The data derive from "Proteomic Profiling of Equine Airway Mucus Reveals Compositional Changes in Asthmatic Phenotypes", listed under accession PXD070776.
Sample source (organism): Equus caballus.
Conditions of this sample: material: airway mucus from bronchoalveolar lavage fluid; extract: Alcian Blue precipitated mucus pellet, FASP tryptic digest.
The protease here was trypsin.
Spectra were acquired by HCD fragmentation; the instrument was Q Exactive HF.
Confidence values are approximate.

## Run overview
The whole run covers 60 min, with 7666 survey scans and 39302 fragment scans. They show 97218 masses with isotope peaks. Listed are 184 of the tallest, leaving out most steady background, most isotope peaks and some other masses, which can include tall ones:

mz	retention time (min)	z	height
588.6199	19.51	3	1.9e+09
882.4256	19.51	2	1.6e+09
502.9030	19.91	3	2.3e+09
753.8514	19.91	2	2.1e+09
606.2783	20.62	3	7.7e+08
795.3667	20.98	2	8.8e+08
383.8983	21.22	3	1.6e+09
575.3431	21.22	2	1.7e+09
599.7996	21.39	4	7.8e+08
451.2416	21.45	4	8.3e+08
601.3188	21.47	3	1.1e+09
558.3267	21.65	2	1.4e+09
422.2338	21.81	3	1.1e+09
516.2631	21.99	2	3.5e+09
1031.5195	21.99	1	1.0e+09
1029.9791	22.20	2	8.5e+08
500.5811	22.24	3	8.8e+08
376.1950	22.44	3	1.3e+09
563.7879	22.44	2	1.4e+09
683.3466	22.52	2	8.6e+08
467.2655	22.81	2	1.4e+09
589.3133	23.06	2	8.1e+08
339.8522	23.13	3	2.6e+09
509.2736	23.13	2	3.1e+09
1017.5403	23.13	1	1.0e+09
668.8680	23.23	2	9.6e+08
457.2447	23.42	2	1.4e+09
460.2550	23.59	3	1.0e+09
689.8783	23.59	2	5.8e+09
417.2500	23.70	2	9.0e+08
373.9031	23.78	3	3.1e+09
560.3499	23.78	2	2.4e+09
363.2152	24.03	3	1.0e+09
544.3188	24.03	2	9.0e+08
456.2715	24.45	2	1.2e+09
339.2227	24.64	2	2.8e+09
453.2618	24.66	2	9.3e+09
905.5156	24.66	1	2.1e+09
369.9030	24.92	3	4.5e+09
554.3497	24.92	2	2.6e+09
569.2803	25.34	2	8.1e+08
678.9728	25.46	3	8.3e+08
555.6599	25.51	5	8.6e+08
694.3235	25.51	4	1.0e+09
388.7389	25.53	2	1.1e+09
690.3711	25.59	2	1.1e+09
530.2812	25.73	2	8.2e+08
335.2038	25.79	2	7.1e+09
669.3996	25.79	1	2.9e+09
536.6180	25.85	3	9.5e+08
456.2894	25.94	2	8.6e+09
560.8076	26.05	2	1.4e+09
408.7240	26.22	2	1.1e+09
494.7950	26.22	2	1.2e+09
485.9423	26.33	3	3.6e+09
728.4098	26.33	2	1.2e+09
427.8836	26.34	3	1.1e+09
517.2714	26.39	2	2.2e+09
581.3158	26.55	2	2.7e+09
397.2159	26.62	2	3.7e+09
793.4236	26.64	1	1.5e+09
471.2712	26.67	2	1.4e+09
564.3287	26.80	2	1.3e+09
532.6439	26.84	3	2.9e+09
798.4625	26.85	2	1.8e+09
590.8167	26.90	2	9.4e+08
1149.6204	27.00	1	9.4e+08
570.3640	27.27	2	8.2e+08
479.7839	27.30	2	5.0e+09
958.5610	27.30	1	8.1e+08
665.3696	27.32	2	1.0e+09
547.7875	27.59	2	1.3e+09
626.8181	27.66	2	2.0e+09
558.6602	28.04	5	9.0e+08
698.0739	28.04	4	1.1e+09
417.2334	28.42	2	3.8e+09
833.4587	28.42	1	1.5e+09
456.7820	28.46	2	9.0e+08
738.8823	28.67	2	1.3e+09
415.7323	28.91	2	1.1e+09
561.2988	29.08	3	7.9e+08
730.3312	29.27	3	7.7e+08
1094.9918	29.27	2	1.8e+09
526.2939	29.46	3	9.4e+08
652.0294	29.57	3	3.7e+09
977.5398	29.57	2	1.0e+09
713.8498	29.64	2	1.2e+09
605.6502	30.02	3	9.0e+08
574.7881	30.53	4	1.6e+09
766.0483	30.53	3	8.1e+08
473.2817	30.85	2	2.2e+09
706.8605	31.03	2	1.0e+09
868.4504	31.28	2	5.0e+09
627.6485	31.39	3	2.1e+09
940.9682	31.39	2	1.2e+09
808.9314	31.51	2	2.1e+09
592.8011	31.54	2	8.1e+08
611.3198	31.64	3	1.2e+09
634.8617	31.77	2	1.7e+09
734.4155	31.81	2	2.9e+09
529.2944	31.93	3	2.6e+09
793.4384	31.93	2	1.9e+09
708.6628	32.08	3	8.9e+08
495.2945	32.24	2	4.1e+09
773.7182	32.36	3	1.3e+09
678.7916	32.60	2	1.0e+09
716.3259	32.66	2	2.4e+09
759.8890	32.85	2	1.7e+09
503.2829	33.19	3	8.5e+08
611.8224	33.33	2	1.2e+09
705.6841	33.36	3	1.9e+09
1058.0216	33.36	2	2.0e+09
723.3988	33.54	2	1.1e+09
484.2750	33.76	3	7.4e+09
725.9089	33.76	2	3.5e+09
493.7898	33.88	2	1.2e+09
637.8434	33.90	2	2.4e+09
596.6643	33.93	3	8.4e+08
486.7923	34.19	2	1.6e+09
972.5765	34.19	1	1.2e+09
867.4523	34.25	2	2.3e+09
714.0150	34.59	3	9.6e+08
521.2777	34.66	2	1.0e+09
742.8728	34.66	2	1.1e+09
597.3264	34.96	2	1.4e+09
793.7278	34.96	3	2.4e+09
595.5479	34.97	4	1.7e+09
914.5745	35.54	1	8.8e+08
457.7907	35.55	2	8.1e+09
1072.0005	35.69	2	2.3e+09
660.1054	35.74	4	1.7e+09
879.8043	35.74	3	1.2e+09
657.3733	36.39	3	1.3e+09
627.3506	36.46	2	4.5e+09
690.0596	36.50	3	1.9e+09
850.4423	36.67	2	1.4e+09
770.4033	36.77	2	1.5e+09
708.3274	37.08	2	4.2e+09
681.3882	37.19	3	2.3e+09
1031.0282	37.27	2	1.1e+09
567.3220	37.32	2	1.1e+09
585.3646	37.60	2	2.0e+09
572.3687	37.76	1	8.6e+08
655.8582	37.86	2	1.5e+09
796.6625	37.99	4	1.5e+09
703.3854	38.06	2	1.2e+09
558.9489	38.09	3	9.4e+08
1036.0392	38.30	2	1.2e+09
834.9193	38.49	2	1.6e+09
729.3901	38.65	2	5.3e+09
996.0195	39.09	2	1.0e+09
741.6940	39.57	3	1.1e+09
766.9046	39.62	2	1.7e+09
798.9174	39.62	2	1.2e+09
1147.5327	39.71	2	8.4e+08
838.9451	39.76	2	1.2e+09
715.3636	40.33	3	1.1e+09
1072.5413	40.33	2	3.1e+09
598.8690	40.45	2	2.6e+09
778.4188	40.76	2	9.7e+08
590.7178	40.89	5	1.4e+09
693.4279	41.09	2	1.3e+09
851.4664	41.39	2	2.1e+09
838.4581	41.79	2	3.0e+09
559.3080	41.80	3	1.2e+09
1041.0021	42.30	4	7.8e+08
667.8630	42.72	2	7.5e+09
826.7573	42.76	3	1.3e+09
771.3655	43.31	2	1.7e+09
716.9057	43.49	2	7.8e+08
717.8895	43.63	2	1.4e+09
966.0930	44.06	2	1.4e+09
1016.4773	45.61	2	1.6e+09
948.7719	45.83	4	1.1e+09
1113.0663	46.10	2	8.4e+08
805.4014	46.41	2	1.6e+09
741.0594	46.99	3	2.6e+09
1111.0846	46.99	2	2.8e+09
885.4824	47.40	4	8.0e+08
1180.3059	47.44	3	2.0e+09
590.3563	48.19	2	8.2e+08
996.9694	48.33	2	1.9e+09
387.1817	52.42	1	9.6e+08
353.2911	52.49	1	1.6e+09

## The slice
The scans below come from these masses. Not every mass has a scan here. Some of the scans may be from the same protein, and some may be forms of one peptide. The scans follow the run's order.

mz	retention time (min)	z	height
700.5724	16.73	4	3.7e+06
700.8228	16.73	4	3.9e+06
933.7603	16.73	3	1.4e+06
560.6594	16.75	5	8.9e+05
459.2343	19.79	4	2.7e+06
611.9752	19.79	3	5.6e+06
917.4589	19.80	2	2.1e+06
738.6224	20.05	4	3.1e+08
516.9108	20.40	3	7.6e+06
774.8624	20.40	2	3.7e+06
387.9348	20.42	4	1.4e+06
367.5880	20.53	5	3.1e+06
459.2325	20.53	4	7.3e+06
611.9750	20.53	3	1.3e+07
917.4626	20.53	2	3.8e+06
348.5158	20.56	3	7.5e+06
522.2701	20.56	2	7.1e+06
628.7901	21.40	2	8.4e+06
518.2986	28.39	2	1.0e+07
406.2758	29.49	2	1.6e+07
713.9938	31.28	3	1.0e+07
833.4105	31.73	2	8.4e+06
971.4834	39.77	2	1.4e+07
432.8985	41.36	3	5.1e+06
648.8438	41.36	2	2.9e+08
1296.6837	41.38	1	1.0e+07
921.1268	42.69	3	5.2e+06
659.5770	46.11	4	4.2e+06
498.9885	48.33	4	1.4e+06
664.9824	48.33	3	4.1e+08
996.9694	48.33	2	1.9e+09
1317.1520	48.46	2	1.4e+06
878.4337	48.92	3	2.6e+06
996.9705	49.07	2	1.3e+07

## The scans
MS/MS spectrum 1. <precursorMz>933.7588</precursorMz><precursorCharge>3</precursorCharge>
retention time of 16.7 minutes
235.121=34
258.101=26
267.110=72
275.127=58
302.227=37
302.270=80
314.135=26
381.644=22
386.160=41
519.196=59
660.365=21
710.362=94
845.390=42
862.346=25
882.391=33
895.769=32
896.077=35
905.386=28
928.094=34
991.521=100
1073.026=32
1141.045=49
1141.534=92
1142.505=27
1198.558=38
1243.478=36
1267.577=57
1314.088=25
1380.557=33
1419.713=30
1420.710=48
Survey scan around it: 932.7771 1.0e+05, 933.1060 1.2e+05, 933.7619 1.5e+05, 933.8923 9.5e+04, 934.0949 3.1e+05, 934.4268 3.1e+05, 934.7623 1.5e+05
Annotation:
660.365: y6
991.521: y9 +PPH
1419.713: y13
710.362: y13 2+
1141.045: y20 2+
1198.558: y21 2+ +N[Deamidated]
267.110: b2 +HE
519.196: b4 +HN[Deamidated]
1243.478: b10
1380.557: b11 +H
386.160: b3-H2O
928.094: p-NH3 3+
235.121: int. HP
275.127: int. HH
1420.710: y13 M+1
Call: HEHN[Deamidated]HSFSEHHPHGHPPHGPPPHR
Assignment confidence: 0.85
Other possibilities: nothing close
Protein: Histidine-rich glycoprotein (hrg, A0A915VF08)

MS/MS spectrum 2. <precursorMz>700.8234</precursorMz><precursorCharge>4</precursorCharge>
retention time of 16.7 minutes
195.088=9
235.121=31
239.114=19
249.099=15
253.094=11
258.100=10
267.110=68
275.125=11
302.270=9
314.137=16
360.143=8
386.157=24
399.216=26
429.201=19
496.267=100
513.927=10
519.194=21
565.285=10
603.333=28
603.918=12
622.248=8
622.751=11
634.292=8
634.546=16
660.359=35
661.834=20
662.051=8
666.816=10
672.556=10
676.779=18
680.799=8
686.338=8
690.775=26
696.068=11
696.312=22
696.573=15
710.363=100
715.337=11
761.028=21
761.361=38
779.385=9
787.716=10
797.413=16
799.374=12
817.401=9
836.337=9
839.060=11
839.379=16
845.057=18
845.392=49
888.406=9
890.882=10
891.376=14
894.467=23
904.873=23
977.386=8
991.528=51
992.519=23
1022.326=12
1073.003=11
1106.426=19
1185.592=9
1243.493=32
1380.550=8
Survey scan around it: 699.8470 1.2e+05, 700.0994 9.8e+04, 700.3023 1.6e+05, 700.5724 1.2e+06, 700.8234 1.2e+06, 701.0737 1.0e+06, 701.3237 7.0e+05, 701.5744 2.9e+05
Annotation:
603.333: y5
660.359: y6 +G
797.413: y7 +H
399.216: y7 2+
894.467: y8 +P
991.528: y9 +P
496.267: y9 2+
1185.592: y11 +GH
661.834: y12 2+ +H
710.363: y13 2+ +P
565.285: y15 3+ +HH
686.338: y18 3+ +FSE
715.337: y19 3+ +S
761.028: y20 3+ +H
799.374: y21 3+ +N[Deamidated]
845.057: y22 3+ +H
267.110: b2 +HE
519.194: b4 +HN[Deamidated]
977.386: b8
1106.426: b9 +E
1243.493: b10 +H
622.248: b10 2+
1380.550: b11 +H
690.775: b11 2+
836.337: b14 2+ +PHG
904.873: b15 2+ +H
249.099: b2-H2O
386.157: b3-H2O
239.114: a2
696.068: p-H2O 4+
696.312: p-NH3 4+
195.088: int. HG
235.121: int. HP
253.094: int. HN[Deamidated]
275.125: int. HH
429.201: int. HPHG
622.751: b10 2+ M+1
761.361: y20 3+ M+1
845.392: y22 3+ M+1
Call: HEHN[Deamidated]HSFSEHHPHGHPPHGPPPHR with an M+1 precursor
Assignment confidence: 0.90
Other possibilities: nothing close
Protein: Histidine-rich glycoprotein (hrg, A0A915VF08)

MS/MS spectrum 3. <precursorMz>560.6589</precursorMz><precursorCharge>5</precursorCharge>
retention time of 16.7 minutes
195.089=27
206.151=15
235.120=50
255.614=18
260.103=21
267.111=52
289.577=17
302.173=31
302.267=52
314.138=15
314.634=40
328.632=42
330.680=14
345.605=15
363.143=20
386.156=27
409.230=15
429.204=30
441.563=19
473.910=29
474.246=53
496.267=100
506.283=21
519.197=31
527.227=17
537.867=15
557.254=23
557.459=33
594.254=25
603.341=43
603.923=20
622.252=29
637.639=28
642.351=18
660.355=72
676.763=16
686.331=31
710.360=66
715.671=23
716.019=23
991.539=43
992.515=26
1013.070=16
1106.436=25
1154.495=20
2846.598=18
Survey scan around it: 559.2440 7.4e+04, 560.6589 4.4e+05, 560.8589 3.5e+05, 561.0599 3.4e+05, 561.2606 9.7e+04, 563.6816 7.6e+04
The same neutral mass as scan 1, at another charge and at about the same time. Shared peaks include scan 1's b2, b4, y6, y9 and y13 2+.
Annotation:
409.230: y3 +PHR
506.283: y4 +P
603.341: y5 +P
302.173: y5 2+
660.355: y6 +G
330.680: y6 2+
991.539: y9 +PPH
496.267: y9 2+
441.563: y12 3+ +HGH
710.360: y13 2+ +P
473.910: y13 3+
686.331: y18 3+
267.111: b2 +HE
519.197: b4 +HN[Deamidated]
260.103: b4 2+
328.632: b5 2+ +H
1106.436: b9
622.252: b10 2+ +H
386.156: b3-H2O
363.143: b6-H2O 2+
557.254: p-NH3 5+
195.089: int. HG
235.120: int. HP
429.204: int. HPHG
557.459: p-NH3 5+ M+1
Call: HEHN[Deamidated]HSFSEHHPHGHPPHGPPPHR
Assignment confidence: 0.98
Other possibilities: nothing close
Protein: Histidine-rich glycoprotein (hrg, A0A915VF08)

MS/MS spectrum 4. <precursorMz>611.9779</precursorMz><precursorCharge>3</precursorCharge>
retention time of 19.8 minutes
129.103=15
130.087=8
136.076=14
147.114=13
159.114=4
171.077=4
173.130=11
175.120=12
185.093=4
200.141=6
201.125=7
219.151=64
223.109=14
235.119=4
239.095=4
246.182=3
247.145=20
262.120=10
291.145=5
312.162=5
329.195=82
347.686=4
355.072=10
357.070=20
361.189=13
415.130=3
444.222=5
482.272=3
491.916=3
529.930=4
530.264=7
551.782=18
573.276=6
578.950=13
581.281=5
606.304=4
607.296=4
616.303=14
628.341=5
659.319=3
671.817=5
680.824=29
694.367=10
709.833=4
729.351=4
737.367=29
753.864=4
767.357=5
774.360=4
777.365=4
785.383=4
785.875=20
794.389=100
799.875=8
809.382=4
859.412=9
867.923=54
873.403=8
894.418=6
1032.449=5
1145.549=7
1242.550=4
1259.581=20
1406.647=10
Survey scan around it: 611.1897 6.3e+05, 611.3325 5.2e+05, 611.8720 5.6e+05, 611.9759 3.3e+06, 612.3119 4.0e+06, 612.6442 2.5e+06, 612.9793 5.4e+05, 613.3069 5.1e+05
Annotation:
175.120: y1 +R
329.195: y3 +GP
444.222: y4 +D
581.281: y5 +H
291.145: y5 2+
694.367: y6 +I
347.686: y6 2+
551.782: y9 2+ +HRN[Deamidated]
616.303: y10 2+ +E
680.824: y11 2+ +E
737.367: y12 2+ +L
491.916: y12 3+
794.389: y13 2+ +N
529.930: y13 3+
867.923: y14 2+ +F
578.950: y14 3+
247.145: b2 +VF
361.189: b3 +N
607.296: y10-H2O 2+
671.817: y11-H2O 2+
785.383: y13-H2O 2+
785.875: y13-NH3 2+
859.412: y14-NH3 2+
219.151: a2
606.304: p-NH3 3+
262.120: int. FN
530.264: y13 3+ M+1
Call: VFNLEEHRN[Deamidated]IHDGPR
Assignment confidence: 0.99
Other possibilities: nothing close
Protein: Histidine-rich glycoprotein (hrg, A0A915VF08)

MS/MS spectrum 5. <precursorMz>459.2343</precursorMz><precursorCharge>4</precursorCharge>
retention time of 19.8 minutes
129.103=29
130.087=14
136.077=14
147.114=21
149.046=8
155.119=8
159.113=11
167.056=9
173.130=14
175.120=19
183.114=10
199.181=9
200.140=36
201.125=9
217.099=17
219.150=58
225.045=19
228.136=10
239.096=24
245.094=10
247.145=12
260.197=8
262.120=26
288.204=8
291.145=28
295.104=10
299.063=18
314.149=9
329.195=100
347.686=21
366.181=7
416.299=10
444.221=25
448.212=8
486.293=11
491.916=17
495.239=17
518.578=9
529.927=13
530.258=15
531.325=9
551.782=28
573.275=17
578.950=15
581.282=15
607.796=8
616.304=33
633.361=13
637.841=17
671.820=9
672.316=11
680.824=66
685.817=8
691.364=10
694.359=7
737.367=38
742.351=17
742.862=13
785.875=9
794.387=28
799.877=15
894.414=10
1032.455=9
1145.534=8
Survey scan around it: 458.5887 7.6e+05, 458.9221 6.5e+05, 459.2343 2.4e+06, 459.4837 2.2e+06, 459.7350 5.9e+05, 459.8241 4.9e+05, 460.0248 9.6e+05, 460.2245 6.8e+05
The same neutral mass as scan 4, at another charge and at about the same time. Recurring here: that scan's y9 2+, y10 2+, y11 2+, y12 2+, y12 3+, y13 2+, y13 3+ and y14 3+.
Annotation:
175.120: y1 +R
329.195: y3 +GP
444.221: y4 +D
581.282: y5 +H
291.145: y5 2+
694.359: y6 +I
347.686: y6 2+
551.782: y9 2+ +HRN[Deamidated]
616.304: y10 2+ +E
680.824: y11 2+ +E
737.367: y12 2+ +L
491.916: y12 3+
794.387: y13 2+ +N
529.927: y13 3+
578.950: y14 3+ +F
247.145: b2 +VF
607.796: y10-NH3 2+
671.820: y11-H2O 2+
672.316: y11-NH3 2+
785.875: y13-NH3 2+
219.150: a2
200.140: int. NL-CO
228.136: int. NL
262.120: int. FN
366.181: int. N[Deamidated]IH
530.258: y13 3+ M+1
Call: VFNLEEHRN[Deamidated]IHDGPR
Assignment confidence: 0.95
Other possibilities: nothing close
Protein: Histidine-rich glycoprotein (hrg, A0A915VF08)

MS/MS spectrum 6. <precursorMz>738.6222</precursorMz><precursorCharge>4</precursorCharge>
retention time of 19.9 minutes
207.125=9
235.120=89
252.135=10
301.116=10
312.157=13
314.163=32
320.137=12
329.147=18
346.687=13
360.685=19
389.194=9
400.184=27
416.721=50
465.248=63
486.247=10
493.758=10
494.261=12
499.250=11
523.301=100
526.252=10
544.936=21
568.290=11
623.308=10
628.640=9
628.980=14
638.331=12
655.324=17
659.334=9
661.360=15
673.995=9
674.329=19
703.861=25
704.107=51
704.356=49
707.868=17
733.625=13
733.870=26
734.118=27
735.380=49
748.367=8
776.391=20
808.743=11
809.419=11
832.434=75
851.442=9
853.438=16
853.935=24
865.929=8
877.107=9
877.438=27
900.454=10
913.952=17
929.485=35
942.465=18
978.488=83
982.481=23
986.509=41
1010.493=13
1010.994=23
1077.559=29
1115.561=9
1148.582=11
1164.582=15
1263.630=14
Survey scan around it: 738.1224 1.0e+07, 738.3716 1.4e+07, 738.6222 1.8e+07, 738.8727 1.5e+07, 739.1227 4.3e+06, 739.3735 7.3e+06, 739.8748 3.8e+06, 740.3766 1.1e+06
Annotation:
523.301: y5
638.331: y6 +D
735.380: y7 +P
832.434: y8 +P
416.721: y8 2+
929.485: y9 +P
465.248: y9 2+
986.509: y10 +G
493.758: y10 2+
707.868: y14 2+
853.438: y17 2+ +PHG
1010.493: y20 2+ +GPC[Carbamidomethyl]
673.995: y20 3+
1115.561: y22 2+ +PL
776.391: y23 3+ +P
808.743: y24 3+ +P
703.861: y28 4+
235.120: b2 +HP
526.252: b5 +PHG
623.308: b6 +P
312.157: b6 2+
360.685: b7 2+ +P
494.261: b10 2+ +PLG
544.936: b16 3+
913.952: b18 2+ +PP
982.481: b19 2+ +H
655.324: b19 3+
1010.994: b20 2+ +G
674.329: b20 3+
314.163: b3-H2O
207.125: a2
733.625: p-H2O 4+
733.870: p-NH3 4+
252.135: int. GPP
389.194: int. PPHG
486.247: int. PPHGP
704.107: y28 4+ M+1
704.356: y28 4+ M+2
734.118: p-NH3 4+ M+1
853.935: y17 2+ M+1
Call: HPPHGPPPLGPC[Carbamidomethyl]PHGPPPHGPPPDGPPPR with an M+2 precursor
Assignment confidence: 0.99
Other possibilities: nothing close
Protein: Histidine-rich glycoprotein (hrg, A0A915VF08)

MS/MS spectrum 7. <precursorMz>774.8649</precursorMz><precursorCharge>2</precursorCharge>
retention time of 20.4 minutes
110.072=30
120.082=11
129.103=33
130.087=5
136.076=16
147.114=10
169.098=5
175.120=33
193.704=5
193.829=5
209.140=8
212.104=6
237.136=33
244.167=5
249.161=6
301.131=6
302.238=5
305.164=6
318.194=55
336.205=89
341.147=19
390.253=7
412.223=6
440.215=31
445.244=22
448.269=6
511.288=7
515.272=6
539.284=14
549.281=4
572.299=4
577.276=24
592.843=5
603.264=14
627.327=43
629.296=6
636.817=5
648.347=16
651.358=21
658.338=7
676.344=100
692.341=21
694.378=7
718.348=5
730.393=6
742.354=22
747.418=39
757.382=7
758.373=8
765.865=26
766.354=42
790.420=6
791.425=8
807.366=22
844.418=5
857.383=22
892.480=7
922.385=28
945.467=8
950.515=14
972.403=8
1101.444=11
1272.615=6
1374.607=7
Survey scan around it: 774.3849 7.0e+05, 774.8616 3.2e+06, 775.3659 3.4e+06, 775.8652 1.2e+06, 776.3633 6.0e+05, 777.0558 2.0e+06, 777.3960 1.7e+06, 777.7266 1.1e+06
Annotation:
175.120: y1 +R
627.327: y5
742.354: y6 +D
857.383: y7 +D
972.403: y8 +N[Deamidated]
1101.444: y9 +E
448.269: b3 +YKR
692.341: b5 +EN[Deamidated]
807.366: b6 +D
922.385: b7 +D
1374.607: b11
305.164: y2-NH3
766.354: p-NH3 2+
120.082: imm F
136.076: imm Y
Call: YKREN[Deamidated]DDFASFR
Assignment confidence: 0.99
Other possibilities: nothing close
Protein: Histidine-rich glycoprotein (hrg, A0A915VF08)

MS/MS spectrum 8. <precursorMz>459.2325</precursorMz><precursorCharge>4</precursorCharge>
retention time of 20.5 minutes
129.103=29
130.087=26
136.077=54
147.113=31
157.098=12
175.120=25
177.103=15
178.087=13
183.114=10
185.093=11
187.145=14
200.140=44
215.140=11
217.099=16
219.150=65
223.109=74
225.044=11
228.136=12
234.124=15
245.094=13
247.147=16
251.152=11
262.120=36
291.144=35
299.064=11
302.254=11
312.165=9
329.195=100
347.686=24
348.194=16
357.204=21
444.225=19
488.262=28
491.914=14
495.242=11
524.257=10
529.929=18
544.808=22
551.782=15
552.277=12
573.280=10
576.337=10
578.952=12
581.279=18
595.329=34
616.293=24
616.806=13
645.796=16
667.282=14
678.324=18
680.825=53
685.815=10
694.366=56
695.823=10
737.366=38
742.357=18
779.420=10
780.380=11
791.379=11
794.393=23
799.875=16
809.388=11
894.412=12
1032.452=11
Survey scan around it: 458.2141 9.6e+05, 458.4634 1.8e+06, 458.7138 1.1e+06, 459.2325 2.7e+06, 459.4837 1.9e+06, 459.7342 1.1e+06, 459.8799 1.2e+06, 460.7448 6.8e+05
The same precursor as scan 5. Shared peaks include that scan's y6 2+, y9 2+, y11 2+, y12 2+, y12 3+, y13 2+, y13 3+ and y14 3+.
Annotation:
175.120: y1 +R
329.195: y3 +GP
444.225: y4 +D
581.279: y5 +H
291.144: y5 2+
694.366: y6 +I
347.686: y6 2+
809.388: y7 +N[Deamidated]
551.782: y9 2+ +HR
680.825: y11 2+ +EE
737.366: y12 2+ +L
491.914: y12 3+
794.393: y13 2+ +N
529.929: y13 3+
578.952: y14 3+ +F
247.147: b2 +VF
312.165: y3-NH3
791.379: y7-H2O
219.150: a2
200.140: int. NL-CO
228.136: int. NL
234.124: int. FN-CO
251.152: int. IH
262.120: int. FN
Call: VFNLEEHRN[Deamidated]IHDGPR
Assignment confidence: 0.95
Other possibilities: nothing close
Protein: Histidine-rich glycoprotein (hrg, A0A915VF08)

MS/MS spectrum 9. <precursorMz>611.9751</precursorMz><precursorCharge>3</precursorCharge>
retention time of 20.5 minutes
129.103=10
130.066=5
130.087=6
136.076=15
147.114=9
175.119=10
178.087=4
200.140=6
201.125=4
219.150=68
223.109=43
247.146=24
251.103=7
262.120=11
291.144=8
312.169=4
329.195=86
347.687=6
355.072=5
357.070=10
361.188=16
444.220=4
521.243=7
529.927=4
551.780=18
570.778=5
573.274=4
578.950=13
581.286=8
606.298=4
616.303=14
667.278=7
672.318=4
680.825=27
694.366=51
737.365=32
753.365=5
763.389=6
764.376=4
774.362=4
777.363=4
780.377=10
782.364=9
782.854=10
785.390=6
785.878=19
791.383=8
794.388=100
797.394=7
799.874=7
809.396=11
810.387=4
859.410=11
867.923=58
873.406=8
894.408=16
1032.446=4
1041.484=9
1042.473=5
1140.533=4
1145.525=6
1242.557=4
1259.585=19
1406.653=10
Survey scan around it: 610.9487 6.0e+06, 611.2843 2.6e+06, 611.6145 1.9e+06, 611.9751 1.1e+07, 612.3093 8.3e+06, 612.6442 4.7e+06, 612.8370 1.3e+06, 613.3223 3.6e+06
Same neutral mass as scan 8, at another charge and at about the same time. Shared peaks include scan 8's y6 2+, y7, y9 2+, y11 2+, y12 2+, y13 2+, y13 3+ and y14 3+.
Annotation:
175.119: y1 +R
329.195: y3 +GP
444.220: y4 +D
581.286: y5 +H
291.144: y5 2+
694.366: y6 +I
347.687: y6 2+
809.396: y7 +N[Deamidated]
551.780: y9 2+ +HR
616.303: y10 2+ +E
680.825: y11 2+ +E
737.365: y12 2+ +L
794.388: y13 2+ +N
529.927: y13 3+
867.923: y14 2+ +F
578.950: y14 3+
247.146: b2 +VF
361.188: b3 +N
570.778: b9 2+
753.365: b12 2+ +IHD
312.169: y3-NH3
791.383: y7-H2O
672.318: y11-NH3 2+
785.390: y13-H2O 2+
785.878: y13-NH3 2+
859.410: y14-NH3 2+
219.150: a2
606.298: p-NH3 3+
262.120: int. FN
Call: VFNLEEHRN[Deamidated]IHDGPR
Assignment confidence: 0.98
Other possibilities: nothing close
Protein: Histidine-rich glycoprotein (hrg, A0A915VF08)

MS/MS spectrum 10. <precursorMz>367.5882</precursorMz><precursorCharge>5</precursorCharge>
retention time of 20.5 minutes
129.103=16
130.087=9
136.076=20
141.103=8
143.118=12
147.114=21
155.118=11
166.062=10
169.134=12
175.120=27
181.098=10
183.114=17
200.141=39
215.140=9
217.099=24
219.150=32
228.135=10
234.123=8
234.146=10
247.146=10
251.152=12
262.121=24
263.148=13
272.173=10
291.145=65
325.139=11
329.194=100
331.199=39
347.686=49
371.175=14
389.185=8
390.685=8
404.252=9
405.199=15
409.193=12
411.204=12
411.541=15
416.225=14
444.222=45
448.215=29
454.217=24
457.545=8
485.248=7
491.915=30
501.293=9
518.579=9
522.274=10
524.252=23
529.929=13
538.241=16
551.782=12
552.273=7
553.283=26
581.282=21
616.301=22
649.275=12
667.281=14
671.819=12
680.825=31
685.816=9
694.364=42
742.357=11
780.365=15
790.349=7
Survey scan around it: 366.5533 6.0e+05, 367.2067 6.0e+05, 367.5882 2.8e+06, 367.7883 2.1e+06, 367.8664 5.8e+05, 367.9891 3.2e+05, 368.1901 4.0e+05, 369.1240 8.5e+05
The same neutral mass as scan 9, at another charge and at about the same time. Shared peaks include scan 9's y5, y5 2+, y6, y6 2+, y9 2+, y10 2+, y11 2+ and y13 3+.
Annotation:
175.120: y1 +R
272.173: y2 +P
329.194: y3 +G
444.222: y4 +D
581.282: y5 +H
291.145: y5 2+
694.364: y6 +I
347.686: y6 2+
405.199: y7 2+ +N[Deamidated]
551.782: y9 2+ +HR
616.301: y10 2+ +E
411.204: y10 3+
680.825: y11 2+ +E
454.217: y11 3+
491.915: y12 3+ +L
529.929: y13 3+ +N
247.146: b2 +VF
671.819: y11-H2O 2+
219.150: a2
200.141: int. NL-CO
228.135: int. NL
234.123: int. FN-CO
251.152: int. IH
262.121: int. FN
409.193: int. HRN[Deamidated]
538.241: int. EHRN[Deamidated]
411.541: y10 3+ M+1
Call: VFNLEEHRN[Deamidated]IHDGPR
Assignment confidence: 0.85
Other possibilities: VFNLEEHR[Deamidated]NIHDGPR [0.10]
The fragments leave the site open.
Protein: Histidine-rich glycoprotein (hrg, A0A915VF08)

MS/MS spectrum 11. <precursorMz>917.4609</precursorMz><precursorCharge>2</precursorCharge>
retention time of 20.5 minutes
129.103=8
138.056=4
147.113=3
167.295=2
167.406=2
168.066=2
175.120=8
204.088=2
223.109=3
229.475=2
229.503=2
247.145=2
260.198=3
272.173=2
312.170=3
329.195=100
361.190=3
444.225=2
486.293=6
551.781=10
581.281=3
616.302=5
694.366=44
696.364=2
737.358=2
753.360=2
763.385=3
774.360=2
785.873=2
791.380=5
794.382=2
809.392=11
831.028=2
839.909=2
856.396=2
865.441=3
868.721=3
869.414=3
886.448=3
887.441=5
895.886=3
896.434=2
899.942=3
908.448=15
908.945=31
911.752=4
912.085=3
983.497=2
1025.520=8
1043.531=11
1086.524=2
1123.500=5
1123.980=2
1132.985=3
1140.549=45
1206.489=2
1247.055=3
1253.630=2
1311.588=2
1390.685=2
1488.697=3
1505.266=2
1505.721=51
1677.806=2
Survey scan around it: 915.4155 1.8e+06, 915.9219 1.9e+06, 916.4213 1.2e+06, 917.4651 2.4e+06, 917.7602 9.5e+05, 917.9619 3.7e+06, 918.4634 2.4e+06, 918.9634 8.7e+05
The same neutral mass as scan 5, at another charge. The peaks in common include that scan's y1, y3, y4, y5, y6, y9 2+, y10 2+ and y13 2+.
Annotation:
175.120: y1 +R
272.173: y2 +P
329.195: y3 +G
444.225: y4 +D
581.281: y5 +H
694.366: y6 +I
809.392: y7 +N[Deamidated]
551.781: y9 2+ +HR
616.302: y10 2+ +E
794.382: y13 2+ +NLE
247.145: b2 +VF
361.190: b3 +N
869.414: b7
1025.520: b8 +R
1140.549: b9 +N[Deamidated]
1253.630: b10 +I
1390.685: b11 +H
1505.721: b12 +D
753.360: b12 2+
312.170: y3-NH3
791.380: y7-H2O
785.873: y13-NH3 2+
1488.697: b12-NH3
908.448: p-H2O 2+
908.945: p-NH3 2+
Call: VFNLEEHRN[Deamidated]IHDGPR
Assignment confidence: 0.99
Other possibilities: nothing close
Protein: Histidine-rich glycoprotein (hrg, A0A915VF08)

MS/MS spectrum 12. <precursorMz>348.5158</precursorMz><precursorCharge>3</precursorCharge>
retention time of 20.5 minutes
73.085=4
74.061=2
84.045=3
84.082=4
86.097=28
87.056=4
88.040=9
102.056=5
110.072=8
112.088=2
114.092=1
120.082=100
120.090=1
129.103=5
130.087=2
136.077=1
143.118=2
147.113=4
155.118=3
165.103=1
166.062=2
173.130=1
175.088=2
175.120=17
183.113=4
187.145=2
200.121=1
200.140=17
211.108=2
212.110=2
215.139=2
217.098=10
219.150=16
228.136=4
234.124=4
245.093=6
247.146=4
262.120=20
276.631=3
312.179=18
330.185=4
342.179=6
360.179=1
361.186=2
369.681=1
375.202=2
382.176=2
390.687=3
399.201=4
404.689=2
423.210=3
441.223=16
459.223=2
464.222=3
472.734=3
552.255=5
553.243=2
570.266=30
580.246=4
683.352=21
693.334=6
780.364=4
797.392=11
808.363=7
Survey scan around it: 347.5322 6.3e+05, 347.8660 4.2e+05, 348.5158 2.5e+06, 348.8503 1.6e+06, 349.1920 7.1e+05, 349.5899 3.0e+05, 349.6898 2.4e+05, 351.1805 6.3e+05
Relative to scan 8, the neutral mass is about 790.38 Da lighter. The peaks in common include scan 8's b2 and y1. Moved by the same mass, divided by the ion's charge: that scan's y12 2+ to 342.179 (y5 2+ here), y13 2+ to 399.201 (y6 2+ here).
Annotation:
175.120: y1 +R
312.179: y2 +H
441.223: y3 +E
570.266: y4 +E
683.352: y5 +L
342.179: y5 2+
797.392: y6 +N
399.201: y6 2+
472.734: y7 2+ +F
247.146: b2 +VF
361.186: b3 +N
423.210: y3-H2O
212.110: y3-H2O 2+
552.255: y4-H2O
553.243: y4-NH3
276.631: y4-H2O 2+
780.364: y6-NH3
390.687: y6-NH3 2+
464.222: y7-NH3 2+
219.150: a2
200.140: int. NL-CO
228.136: int. NL
234.124: int. FN-CO
262.120: int. FN
375.202: int. FNL
84.045: imm E-H2O
86.097: imm L/I
87.056: imm N
102.056: imm E
110.072: imm H
112.088: imm R-NH3
120.082: imm F
Call: VFNLEEHR
Assignment confidence: 0.99
Other possibilities: nothing close
Protein: Histidine-rich glycoprotein (hrg, A0A915VF08)

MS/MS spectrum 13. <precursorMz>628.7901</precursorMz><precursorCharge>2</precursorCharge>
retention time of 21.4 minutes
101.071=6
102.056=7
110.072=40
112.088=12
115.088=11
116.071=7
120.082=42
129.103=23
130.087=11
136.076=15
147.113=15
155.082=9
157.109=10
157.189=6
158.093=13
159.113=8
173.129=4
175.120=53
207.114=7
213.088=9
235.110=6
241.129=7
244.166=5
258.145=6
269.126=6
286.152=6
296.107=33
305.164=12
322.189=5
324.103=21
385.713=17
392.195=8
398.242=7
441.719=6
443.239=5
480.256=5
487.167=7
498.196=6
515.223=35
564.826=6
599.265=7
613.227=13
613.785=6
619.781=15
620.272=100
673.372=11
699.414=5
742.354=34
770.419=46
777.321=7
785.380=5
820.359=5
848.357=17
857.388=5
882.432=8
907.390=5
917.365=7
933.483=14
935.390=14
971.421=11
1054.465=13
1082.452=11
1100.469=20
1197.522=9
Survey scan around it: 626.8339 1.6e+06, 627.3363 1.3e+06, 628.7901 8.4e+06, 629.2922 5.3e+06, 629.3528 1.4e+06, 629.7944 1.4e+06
Against scan 7, this peptide measures about 292.15 Da lighter. Recurring here: that scan's y1, y6 and y7. Moved by the same mass: that scan's b6 to 515.223 (b4 here), b11 to 1082.452 (b9 here).
Annotation:
175.120: y1 +R
322.189: y2 +F
480.256: y4 +AS
742.354: y6 +DF
857.388: y7 +D
971.421: y8 +N
1100.469: y9 +E
286.152: b2 +RE
515.223: b4 +ND
777.321: b6 +DF
848.357: b7 +A
935.390: b8 +S
1082.452: b9 +F
157.109: y1-H2O
158.093: y1-NH3
305.164: y2-NH3
392.195: y3-NH3
269.126: b2-NH3
498.196: b4-NH3
613.227: b5-NH3
820.359: a7
907.390: a8
1054.465: a9
619.781: p-H2O 2+
620.272: p-NH3 2+
207.114: int. SF-CO
235.110: int. SF
102.056: imm E
112.088: imm R-NH3
120.082: imm F
Call: RENDDFASFR
Assignment confidence: 0.99
Other possibilities: nothing close
Protein: Histidine-rich glycoprotein (hrg, A0A915VF08)

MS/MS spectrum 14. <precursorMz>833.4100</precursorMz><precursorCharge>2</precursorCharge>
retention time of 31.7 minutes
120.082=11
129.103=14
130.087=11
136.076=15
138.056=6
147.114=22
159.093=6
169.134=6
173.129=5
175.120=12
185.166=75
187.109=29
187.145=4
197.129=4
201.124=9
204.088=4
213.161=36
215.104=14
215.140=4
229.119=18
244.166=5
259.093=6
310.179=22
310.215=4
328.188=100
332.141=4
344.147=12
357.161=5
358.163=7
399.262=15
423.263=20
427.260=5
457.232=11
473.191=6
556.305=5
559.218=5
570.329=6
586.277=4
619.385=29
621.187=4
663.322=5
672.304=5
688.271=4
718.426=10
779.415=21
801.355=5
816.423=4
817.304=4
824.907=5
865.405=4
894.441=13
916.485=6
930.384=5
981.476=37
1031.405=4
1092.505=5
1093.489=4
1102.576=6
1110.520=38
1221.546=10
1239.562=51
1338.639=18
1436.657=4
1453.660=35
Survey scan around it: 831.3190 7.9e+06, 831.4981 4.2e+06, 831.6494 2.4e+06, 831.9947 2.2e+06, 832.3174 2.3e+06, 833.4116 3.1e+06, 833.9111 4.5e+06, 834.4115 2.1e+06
Annotation:
147.114: y1 +K
310.179: y2 +Y
423.263: y3 +L
619.385: y5 +PV
779.415: y6 +C[Carbamidomethyl]
894.441: y7 +D
981.476: y8 +S
1110.520: y9 +E
1239.562: y10 +E
1338.639: y11 +V
1453.660: y12 +D
213.161: b2 +VL
328.188: b3 +D
427.260: b4 +V
556.305: b5 +E
129.103: y1-H2O
130.087: y1-NH3
1092.505: y9-H2O
1093.489: y9-NH3
1221.546: y10-H2O
185.166: a2
399.262: a4
169.134: int. PV-CO
187.109: int. DV-CO
197.129: int. PV
201.124: int. LD-CO
215.104: int. DV
229.119: int. LD
259.093: int. EE
310.215: int. PVL
344.147: int. DVE
357.161: int. C[Carbamidomethyl]PV
358.163: int. VEE
457.232: int. LDVE
473.191: int. DVEE
136.076: imm Y
Call: VLDVEESDC[Carbamidomethyl]PVLYK
Assignment confidence: 0.99
Other possibilities: nothing close
Protein: Histidine-rich glycoprotein (hrg, A0A915VF08)

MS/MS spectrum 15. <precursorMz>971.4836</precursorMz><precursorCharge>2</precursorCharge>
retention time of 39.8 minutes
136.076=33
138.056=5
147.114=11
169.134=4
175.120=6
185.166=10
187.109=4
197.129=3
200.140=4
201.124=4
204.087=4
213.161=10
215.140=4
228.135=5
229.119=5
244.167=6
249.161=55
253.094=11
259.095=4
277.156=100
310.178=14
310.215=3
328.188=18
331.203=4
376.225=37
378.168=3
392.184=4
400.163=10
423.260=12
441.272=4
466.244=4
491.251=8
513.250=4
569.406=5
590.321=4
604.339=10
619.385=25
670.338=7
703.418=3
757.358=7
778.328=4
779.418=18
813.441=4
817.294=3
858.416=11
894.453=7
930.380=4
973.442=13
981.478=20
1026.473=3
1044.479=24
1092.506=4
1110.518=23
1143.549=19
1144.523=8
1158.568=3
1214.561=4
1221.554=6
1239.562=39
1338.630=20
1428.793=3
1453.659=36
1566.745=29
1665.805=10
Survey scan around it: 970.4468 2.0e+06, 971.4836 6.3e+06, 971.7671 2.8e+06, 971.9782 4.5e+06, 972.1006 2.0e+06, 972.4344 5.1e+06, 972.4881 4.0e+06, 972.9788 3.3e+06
Against scan 14, this peptide measures about 276.15 Da heavier. Recurring here: scan 14's y3, y5, y6, y8, y9, y10, y11 and y12. Moved by the same mass: that scan's b3 to 604.339 (b5 here).
Annotation:
147.114: y1 +K
310.178: y2 +Y
423.260: y3 +L
619.385: y5 +PV
779.418: y6 +C[Carbamidomethyl]
981.478: y8 +SD
1110.518: y9 +E
1239.562: y10 +E
1338.630: y11 +V
1453.659: y12 +D
1566.745: y13 +L
1665.805: y14 +V
277.156: b2 +YL
376.225: b3 +V
604.339: b5 +LD
1092.506: y9-H2O
1221.554: y10-H2O
249.161: a2
169.134: int. PV-CO
185.166: int. LV-CO
197.129: int. PV
201.124: int. LD-CO
213.161: int. LV
229.119: int. LD
259.095: int. EE
310.215: int. PVL
328.188: int. VLD
441.272: int. LVLD
136.076: imm Y
Call: YLVLDVEESDC[Carbamidomethyl]PVLYK
Assignment confidence: 0.99
Other possibilities: nothing close
Protein: Histidine-rich glycoprotein (hrg, A0A915VF08)

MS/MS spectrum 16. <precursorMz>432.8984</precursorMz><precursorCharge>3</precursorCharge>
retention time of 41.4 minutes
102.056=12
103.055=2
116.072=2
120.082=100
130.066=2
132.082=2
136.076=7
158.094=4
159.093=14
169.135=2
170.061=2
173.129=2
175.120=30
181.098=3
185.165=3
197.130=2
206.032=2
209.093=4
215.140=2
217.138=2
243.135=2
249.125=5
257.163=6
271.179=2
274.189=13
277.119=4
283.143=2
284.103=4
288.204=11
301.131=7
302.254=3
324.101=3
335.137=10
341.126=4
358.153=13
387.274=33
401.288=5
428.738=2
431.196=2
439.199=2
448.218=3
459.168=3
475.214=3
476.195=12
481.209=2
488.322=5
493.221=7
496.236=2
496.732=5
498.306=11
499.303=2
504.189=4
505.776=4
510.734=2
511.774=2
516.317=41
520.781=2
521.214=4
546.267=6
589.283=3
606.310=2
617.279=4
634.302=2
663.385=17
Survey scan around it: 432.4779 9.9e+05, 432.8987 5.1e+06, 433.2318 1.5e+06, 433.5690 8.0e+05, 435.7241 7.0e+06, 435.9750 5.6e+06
Annotation:
175.120: y1 +R
274.189: y2 +V
387.274: y3 +L
516.317: y4 +E
663.385: y5 +F
301.131: b2 +WN
358.153: b3 +G
521.214: b4 +Y
634.302: b5 +L
158.094: y1-NH3
257.163: y2-NH3
498.306: y4-H2O
284.103: b2-NH3
341.126: b3-NH3
504.189: b4-NH3
617.279: b5-NH3
493.221: a4
606.310: a5
215.140: int. EL-CO
243.135: int. EL
249.125: int. FE-CO
277.119: int. FE
335.137: int. NGY
448.218: int. NGYL
102.056: imm E
120.082: imm F
136.076: imm Y
159.093: imm W
Call: WNGYLFELVR
Assignment confidence: 0.99
Other possibilities: nothing close
Protein: Histidine-rich glycoprotein (hrg, A0A915VF08)

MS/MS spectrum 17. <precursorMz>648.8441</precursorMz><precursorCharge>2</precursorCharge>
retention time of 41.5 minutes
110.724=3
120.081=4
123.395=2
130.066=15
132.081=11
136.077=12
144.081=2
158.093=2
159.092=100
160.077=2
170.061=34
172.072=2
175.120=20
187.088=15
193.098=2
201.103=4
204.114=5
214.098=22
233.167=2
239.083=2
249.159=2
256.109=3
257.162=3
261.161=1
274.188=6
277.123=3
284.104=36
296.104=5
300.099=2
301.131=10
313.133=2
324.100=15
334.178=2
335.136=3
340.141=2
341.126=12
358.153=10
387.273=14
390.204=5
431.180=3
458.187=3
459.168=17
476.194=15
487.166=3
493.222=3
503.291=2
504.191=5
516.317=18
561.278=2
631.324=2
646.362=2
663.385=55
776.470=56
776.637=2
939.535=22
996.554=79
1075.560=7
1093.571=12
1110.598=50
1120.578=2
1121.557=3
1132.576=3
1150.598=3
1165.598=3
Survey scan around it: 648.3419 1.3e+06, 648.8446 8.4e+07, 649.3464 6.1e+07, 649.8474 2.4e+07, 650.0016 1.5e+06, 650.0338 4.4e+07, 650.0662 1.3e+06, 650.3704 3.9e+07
Same neutral mass as scan 16, in a different charge state and at about the same time. Recurring here: scan 16's b2, b3, y1, y2, y3, y4 and y5.
Annotation:
175.120: y1 +R
274.188: y2 +V
387.273: y3 +L
516.317: y4 +E
663.385: y5 +F
776.470: y6 +L
939.535: y7 +Y
996.554: y8 +G
1110.598: y9 +N
301.131: b2 +WN
358.153: b3 +G
158.093: y1-NH3
257.162: y2-NH3
646.362: y5-NH3
1093.571: y9-NH3
284.104: b2-NH3
340.141: b3-H2O
341.126: b3-NH3
504.191: b4-NH3
172.072: int. NG
233.167: int. LF-CO
261.161: int. LF
334.178: int. GYL
335.136: int. NGY
390.204: int. LFE
503.291: int. LFEL
120.081: imm F
136.077: imm Y
159.092: imm W
Call: WNGYLFELVR
Assignment confidence: 0.99
Other possibilities: nothing close
Protein: Histidine-rich glycoprotein (hrg, A0A915VF08)

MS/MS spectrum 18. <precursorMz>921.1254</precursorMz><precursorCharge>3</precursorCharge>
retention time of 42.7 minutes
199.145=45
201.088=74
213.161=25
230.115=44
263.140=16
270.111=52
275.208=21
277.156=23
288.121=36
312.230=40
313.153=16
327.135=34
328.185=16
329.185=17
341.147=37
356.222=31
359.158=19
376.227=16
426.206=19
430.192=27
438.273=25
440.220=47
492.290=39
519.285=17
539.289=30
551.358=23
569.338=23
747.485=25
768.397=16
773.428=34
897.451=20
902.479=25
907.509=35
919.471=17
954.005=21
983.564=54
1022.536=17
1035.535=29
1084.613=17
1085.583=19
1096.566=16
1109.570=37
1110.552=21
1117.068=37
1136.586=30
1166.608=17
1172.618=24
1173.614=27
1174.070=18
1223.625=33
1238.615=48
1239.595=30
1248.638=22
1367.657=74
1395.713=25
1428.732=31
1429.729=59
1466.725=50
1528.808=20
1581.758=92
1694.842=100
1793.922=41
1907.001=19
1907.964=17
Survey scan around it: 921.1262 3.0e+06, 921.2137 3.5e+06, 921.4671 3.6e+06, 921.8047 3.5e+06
Annotation:
275.208: y2 +KK
438.273: y3 +Y
551.358: y4 +L
747.485: y6 +PV
907.509: y7 +C[Carbamidomethyl]
1022.536: y8 +D
1109.570: y9 +S
1238.615: y10 +E
1367.657: y11 +E
1466.725: y12 +V
1581.758: y13 +D
1694.842: y14 +L
1793.922: y15 +V
897.451: y15 2+
1907.001: y16 +L
954.005: y16 2+
1035.535: y17 2+ +Y
1117.068: y18 2+ +Y
1166.608: y19 2+ +V
201.088: b2 +AE
288.121: b3 +S
359.158: b4 +A
430.192: b5 +A
270.111: b3-H2O
341.147: b4-H2O
213.161: int. LV
230.115: int. SAA
263.140: int. VY
277.156: int. YL
327.135: int. YY
329.185: int. SAAV
376.227: int. YLV
426.206: int. VYY
440.220: int. YYL
539.289: int. VYYL
Call: AESAAVYYLVLDVEESDC[Carbamidomethyl]PVLYKK
Assignment confidence: 0.90
Other possibilities: nothing close
Protein: Histidine-rich glycoprotein (hrg, A0A915VF08)

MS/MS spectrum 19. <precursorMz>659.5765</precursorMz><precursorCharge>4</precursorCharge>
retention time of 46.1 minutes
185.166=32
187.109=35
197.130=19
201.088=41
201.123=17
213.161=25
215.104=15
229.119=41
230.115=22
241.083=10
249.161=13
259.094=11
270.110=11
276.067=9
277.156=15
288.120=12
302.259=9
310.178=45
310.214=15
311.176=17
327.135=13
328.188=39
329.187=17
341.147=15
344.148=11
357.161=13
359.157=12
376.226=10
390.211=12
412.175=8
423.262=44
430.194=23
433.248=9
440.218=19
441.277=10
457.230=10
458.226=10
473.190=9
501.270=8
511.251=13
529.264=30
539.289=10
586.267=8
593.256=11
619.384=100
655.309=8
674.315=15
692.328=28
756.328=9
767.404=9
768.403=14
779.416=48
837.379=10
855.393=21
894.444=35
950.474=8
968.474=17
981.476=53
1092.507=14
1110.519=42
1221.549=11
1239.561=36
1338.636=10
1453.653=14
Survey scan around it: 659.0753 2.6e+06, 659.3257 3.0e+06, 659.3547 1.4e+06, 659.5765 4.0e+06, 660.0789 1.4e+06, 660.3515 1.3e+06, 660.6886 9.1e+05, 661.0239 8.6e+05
Annotation:
310.178: y2 +YK
423.262: y3 +L
619.384: y5 +PV
779.416: y6 +C[Carbamidomethyl]
390.211: y6 2+
894.444: y7 +D
981.476: y8 +S
1110.519: y9 +E
1239.561: y10 +E
1338.636: y11 +V
1453.653: y12 +D
201.088: b2 +AE
288.120: b3 +S
359.157: b4 +A
430.194: b5 +A
529.264: b6 +V
692.328: b7 +Y
855.393: b8 +Y
968.474: b9 +L
1092.507: y9-H2O
1221.549: y10-H2O
270.110: b3-H2O
341.147: b4-H2O
511.251: b6-H2O
674.315: b7-H2O
837.379: b8-H2O
950.474: b9-H2O
501.270: a6
185.166: int. LV-CO
187.109: int. DV-CO
197.130: int. PV
201.123: int. LD-CO
213.161: int. LV
215.104: int. DV
229.119: int. LD
230.115: int. SAA
241.083: int. EE-H2O
249.161: int. YL-CO
259.094: int. EE
276.067: int. DC[Carbamidomethyl]
277.156: int. YL
310.214: int. PVL
327.135: int. YY
328.188: int. VLD
344.148: int. DVE
357.161: int. C[Carbamidomethyl]PV
376.226: int. YLV
440.218: int. YYL
457.230: int. LDVE
473.190: int. DVEE
539.289: int. VYYL
Call: AESAAVYYLVLDVEESDC[Carbamidomethyl]PVLYK with an M+2 precursor
Assignment confidence: 0.99
Other possibilities: nothing close
Protein: Histidine-rich glycoprotein (hrg, A0A915VF08)

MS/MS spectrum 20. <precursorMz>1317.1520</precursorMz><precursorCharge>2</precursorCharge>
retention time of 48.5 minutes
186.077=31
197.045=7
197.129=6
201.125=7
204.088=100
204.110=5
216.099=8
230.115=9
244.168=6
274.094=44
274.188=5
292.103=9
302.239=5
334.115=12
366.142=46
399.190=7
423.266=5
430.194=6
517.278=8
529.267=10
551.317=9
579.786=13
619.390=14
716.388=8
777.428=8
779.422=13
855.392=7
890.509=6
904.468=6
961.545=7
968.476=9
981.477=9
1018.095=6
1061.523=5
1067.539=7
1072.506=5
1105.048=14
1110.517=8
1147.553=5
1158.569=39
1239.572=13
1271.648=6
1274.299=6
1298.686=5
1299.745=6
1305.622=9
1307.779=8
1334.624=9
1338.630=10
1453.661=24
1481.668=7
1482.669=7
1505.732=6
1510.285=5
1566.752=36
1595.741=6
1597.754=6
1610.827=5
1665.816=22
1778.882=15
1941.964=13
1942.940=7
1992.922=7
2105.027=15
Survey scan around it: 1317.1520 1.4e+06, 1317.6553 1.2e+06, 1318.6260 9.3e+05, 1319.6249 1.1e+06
Against scan 18, the neutral mass is about 128.06 Da lighter. Recurring here: scan 18's b5. Moved by the same mass: that scan's y11 to 1239.572 (y10 here), y12 to 1338.630 (y11 here), y14 to 1566.752 (y13 here).
Annotation:
423.266: y3 +LYK
619.390: y5 +PV
779.422: y6 +C[Carbamidomethyl]
981.477: y8 +SD
1110.517: y9 +E
1239.572: y10 +E
1338.630: y11 +V
1453.661: y12 +D
1566.752: y13 +L
1665.816: y14 +V
1778.882: y15 +L
1941.964: y16 +Y
2105.027: y17 +Y
430.194: b5
529.267: b6 +V
855.392: b8 +YY
968.476: b9 +L
1067.539: b10 +V
1505.732: b14-H2O
230.115: int. SAA
Call: AESAAVYYLVLDVEESDC[Carbamidomethyl]PVLYK
Assignment confidence: 0.99
Other possibilities: nothing close
Protein: Histidine-rich glycoprotein (hrg, A0A915VF08)

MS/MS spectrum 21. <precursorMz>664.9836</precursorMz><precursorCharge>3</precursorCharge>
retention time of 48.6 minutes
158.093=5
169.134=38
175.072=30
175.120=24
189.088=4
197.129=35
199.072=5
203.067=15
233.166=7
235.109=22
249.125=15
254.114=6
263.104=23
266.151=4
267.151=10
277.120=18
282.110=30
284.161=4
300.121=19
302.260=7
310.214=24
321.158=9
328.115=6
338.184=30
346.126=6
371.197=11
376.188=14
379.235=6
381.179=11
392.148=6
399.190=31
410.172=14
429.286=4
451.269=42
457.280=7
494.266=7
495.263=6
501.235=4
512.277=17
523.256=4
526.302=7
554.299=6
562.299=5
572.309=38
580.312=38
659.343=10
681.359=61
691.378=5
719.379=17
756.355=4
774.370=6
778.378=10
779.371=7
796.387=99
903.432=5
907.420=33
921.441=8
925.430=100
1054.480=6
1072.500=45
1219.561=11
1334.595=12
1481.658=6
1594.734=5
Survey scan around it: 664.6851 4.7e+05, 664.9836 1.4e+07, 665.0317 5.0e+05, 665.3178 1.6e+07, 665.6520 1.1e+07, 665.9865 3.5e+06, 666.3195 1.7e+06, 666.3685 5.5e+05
Annotation:
175.120: y1 +R
338.184: y2 +Y
451.269: y3 +L
580.312: y4 +E
681.359: y5 +T
796.387: y6 +D
925.430: y7 +E
1072.500: y8 +F
1219.561: y9 +F
1334.595: y10 +D
1481.658: y11 +F
203.067: b2 +DS
300.121: b3 +P
399.190: b4 +V
512.277: b5 +L
659.343: b6 +F
774.370: b7 +D
921.441: b8 +F
158.093: y1-NH3
321.158: y2-NH3
562.299: y4-H2O
778.378: y6-H2O
907.420: y7-H2O
1054.480: y8-H2O
282.110: b3-H2O
381.179: b4-H2O
494.266: b5-H2O
756.355: b7-H2O
903.432: b8-H2O
175.072: a2
371.197: a4
169.134: int. PV-CO
197.129: int. PV
235.109: int. FD-CO
249.125: int. FE-CO
263.104: int. FD
266.151: int. SPV-H2O
277.120: int. FE
284.161: int. SPV
310.214: int. PVL
328.115: int. EDT-H2O
346.126: int. EDT
376.188: int. LFD
392.148: int. FED
410.172: int. FDF
457.280: int. PVLF
523.256: int. LFDF
572.309: int. PVLFD
719.379: int. PVLFDF
Call: DSPVLFDFFEDTELYR
Assignment confidence: 0.99
Other possibilities: nothing close
Protein: Histidine-rich glycoprotein (hrg, A0A915VF08)

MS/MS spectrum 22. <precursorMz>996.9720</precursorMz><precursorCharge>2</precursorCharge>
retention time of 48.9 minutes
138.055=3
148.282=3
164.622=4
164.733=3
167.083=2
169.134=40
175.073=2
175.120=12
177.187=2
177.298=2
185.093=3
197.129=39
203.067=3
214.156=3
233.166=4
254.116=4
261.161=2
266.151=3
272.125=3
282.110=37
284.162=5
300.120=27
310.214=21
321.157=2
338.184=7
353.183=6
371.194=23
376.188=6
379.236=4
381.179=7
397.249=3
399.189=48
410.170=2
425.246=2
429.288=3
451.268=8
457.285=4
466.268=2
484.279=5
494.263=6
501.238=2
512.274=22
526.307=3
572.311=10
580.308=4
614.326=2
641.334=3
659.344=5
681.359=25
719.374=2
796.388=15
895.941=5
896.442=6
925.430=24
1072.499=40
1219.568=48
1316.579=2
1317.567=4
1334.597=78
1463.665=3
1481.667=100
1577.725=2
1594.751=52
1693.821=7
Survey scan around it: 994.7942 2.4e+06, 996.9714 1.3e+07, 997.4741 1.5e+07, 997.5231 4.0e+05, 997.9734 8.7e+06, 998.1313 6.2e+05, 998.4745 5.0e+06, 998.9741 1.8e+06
The same neutral mass as scan 21, in a different charge state and at about the same time. Shared peaks include scan 21's y4, y5, y6, y7, y8, y9, y10 and y11.
Annotation:
175.120: y1 +R
338.184: y2 +Y
451.268: y3 +L
580.308: y4 +E
681.359: y5 +T
796.388: y6 +D
925.430: y7 +E
1072.499: y8 +F
1219.568: y9 +F
1334.597: y10 +D
1481.667: y11 +F
1594.751: y12 +L
1693.821: y13 +V
895.941: y14 2+ +P
203.067: b2 +DS
300.120: b3 +P
399.189: b4 +V
512.274: b5 +L
659.344: b6 +F
321.157: y2-NH3
1316.579: y10-H2O
1317.567: y10-NH3
1463.665: y11-H2O
1577.725: y12-NH3
282.110: b3-H2O
381.179: b4-H2O
494.263: b5-H2O
641.334: b6-H2O
175.073: a2
272.125: a3
371.194: a4
484.279: a5
167.083: int. SP-H2O
169.134: int. PV-CO
185.093: int. SP
197.129: int. PV
233.166: int. LF-CO
261.161: int. LF
266.151: int. SPV-H2O
284.162: int. SPV
310.214: int. PVL
376.188: int. LFD
397.249: int. SPVL
410.170: int. FDF
457.285: int. PVLF
572.311: int. PVLFD
896.442: y14 2+ M+1
Call: DSPVLFDFFEDTELYR
Assignment confidence: 0.99
Other possibilities: nothing close
Protein: Histidine-rich glycoprotein (hrg, A0A915VF08)

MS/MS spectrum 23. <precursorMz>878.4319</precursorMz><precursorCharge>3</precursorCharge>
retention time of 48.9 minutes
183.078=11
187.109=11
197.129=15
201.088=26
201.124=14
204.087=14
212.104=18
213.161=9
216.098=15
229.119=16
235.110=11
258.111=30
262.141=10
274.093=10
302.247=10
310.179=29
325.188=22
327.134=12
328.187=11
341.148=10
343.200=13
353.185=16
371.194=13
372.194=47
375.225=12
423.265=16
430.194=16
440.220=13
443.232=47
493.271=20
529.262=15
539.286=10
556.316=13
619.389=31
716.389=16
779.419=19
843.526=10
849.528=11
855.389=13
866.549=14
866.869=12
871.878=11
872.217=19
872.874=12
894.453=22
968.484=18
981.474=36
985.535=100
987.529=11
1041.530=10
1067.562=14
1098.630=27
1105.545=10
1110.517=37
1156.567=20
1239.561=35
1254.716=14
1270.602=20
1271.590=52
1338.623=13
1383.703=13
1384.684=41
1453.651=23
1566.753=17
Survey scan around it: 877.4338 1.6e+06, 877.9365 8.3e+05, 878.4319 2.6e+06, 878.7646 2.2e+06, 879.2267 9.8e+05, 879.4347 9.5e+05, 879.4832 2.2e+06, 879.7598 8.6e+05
Same neutral mass as scan 20, in a different charge state and at about the same time. Shared peaks include scan 20's y5, y6, y8, y9, y10, y11, y12 and y13.
Annotation:
310.179: y2 +YK
423.265: y3 +L
619.389: y5 +PV
779.419: y6 +C[Carbamidomethyl]
894.453: y7 +D
981.474: y8 +S
1110.517: y9 +E
1239.561: y10 +E
1338.623: y11 +V
1453.651: y12 +D
1566.753: y13 +L
201.088: b2 +AE
430.194: b5 +SAA
529.262: b6 +V
855.389: b8 +YY
968.484: b9 +L
1067.562: b10 +V
183.078: b2-H2O
341.148: b4-H2O
328.187: int. VLD
440.220: int. YYL
539.286: int. VYYL
Call: AESAAVYYLVLDVEESDC[Carbamidomethyl]PVLYK
Assignment confidence: 0.99
Other possibilities: nothing close
Protein: Histidine-rich glycoprotein (hrg, A0A915VF08)

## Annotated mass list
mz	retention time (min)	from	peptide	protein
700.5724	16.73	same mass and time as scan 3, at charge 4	HEHN[Deamidated]HSFSEHHPHGHPPHGPPPHR	hrg
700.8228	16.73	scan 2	HEHN[Deamidated]HSFSEHHPHGHPPHGPPPHR with an M+1 precursor	hrg
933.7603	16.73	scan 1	HEHN[Deamidated]HSFSEHHPHGHPPHGPPPHR	hrg
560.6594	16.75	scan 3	HEHN[Deamidated]HSFSEHHPHGHPPHGPPPHR	hrg
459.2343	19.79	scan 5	VFNLEEHRN[Deamidated]IHDGPR	hrg
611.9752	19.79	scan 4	VFNLEEHRN[Deamidated]IHDGPR	hrg
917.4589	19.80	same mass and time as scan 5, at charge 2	VFNLEEHRN[Deamidated]IHDGPR	hrg
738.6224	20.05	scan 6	HPPHGPPPLGPC[Carbamidomethyl]PHGPPPHGPPPDGPPPR with an M+2 precursor	hrg
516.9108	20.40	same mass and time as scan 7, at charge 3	YKREN[Deamidated]DDFASFR	hrg
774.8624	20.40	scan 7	YKREN[Deamidated]DDFASFR	hrg
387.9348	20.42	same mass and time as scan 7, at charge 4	YKREN[Deamidated]DDFASFR	hrg
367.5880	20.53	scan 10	VFNLEEHRN[Deamidated]IHDGPR (site uncertain)	hrg
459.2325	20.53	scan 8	VFNLEEHRN[Deamidated]IHDGPR	hrg
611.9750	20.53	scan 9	VFNLEEHRN[Deamidated]IHDGPR	hrg
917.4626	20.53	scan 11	VFNLEEHRN[Deamidated]IHDGPR	hrg
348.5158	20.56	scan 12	VFNLEEHR	hrg
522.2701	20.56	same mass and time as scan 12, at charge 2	VFNLEEHR	hrg
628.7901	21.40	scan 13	RENDDFASFR	hrg
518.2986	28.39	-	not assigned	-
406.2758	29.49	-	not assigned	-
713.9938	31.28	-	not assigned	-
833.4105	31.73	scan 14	VLDVEESDC[Carbamidomethyl]PVLYK	hrg
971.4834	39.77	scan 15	YLVLDVEESDC[Carbamidomethyl]PVLYK	hrg
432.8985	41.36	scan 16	WNGYLFELVR	hrg
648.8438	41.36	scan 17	WNGYLFELVR	hrg
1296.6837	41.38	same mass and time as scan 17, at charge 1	WNGYLFELVR	hrg
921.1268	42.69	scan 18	AESAAVYYLVLDVEESDC[Carbamidomethyl]PVLYKK	hrg
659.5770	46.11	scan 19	AESAAVYYLVLDVEESDC[Carbamidomethyl]PVLYK with an M+2 precursor	hrg
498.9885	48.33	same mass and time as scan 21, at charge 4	DSPVLFDFFEDTELYR	hrg
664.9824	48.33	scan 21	DSPVLFDFFEDTELYR	hrg
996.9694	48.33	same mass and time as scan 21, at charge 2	DSPVLFDFFEDTELYR	hrg
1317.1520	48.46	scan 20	AESAAVYYLVLDVEESDC[Carbamidomethyl]PVLYK	hrg
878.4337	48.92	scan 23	AESAAVYYLVLDVEESDC[Carbamidomethyl]PVLYK	hrg
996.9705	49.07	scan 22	DSPVLFDFFEDTELYR	hrg

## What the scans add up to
- Scans 1, 2, 3, 4, 5, 6, 7, 8, 9, 10, 11, 12, 13, 14, 15, 16, 17, 18, 19, 20, 21, 22 and 23: 12 peptides of Histidine-rich glycoprotein (hrg, A0A915VF08). These scans cover residues 46-55, 64-87, 143-158, 168-179, 246-260 and 271-323 of its 509 residues.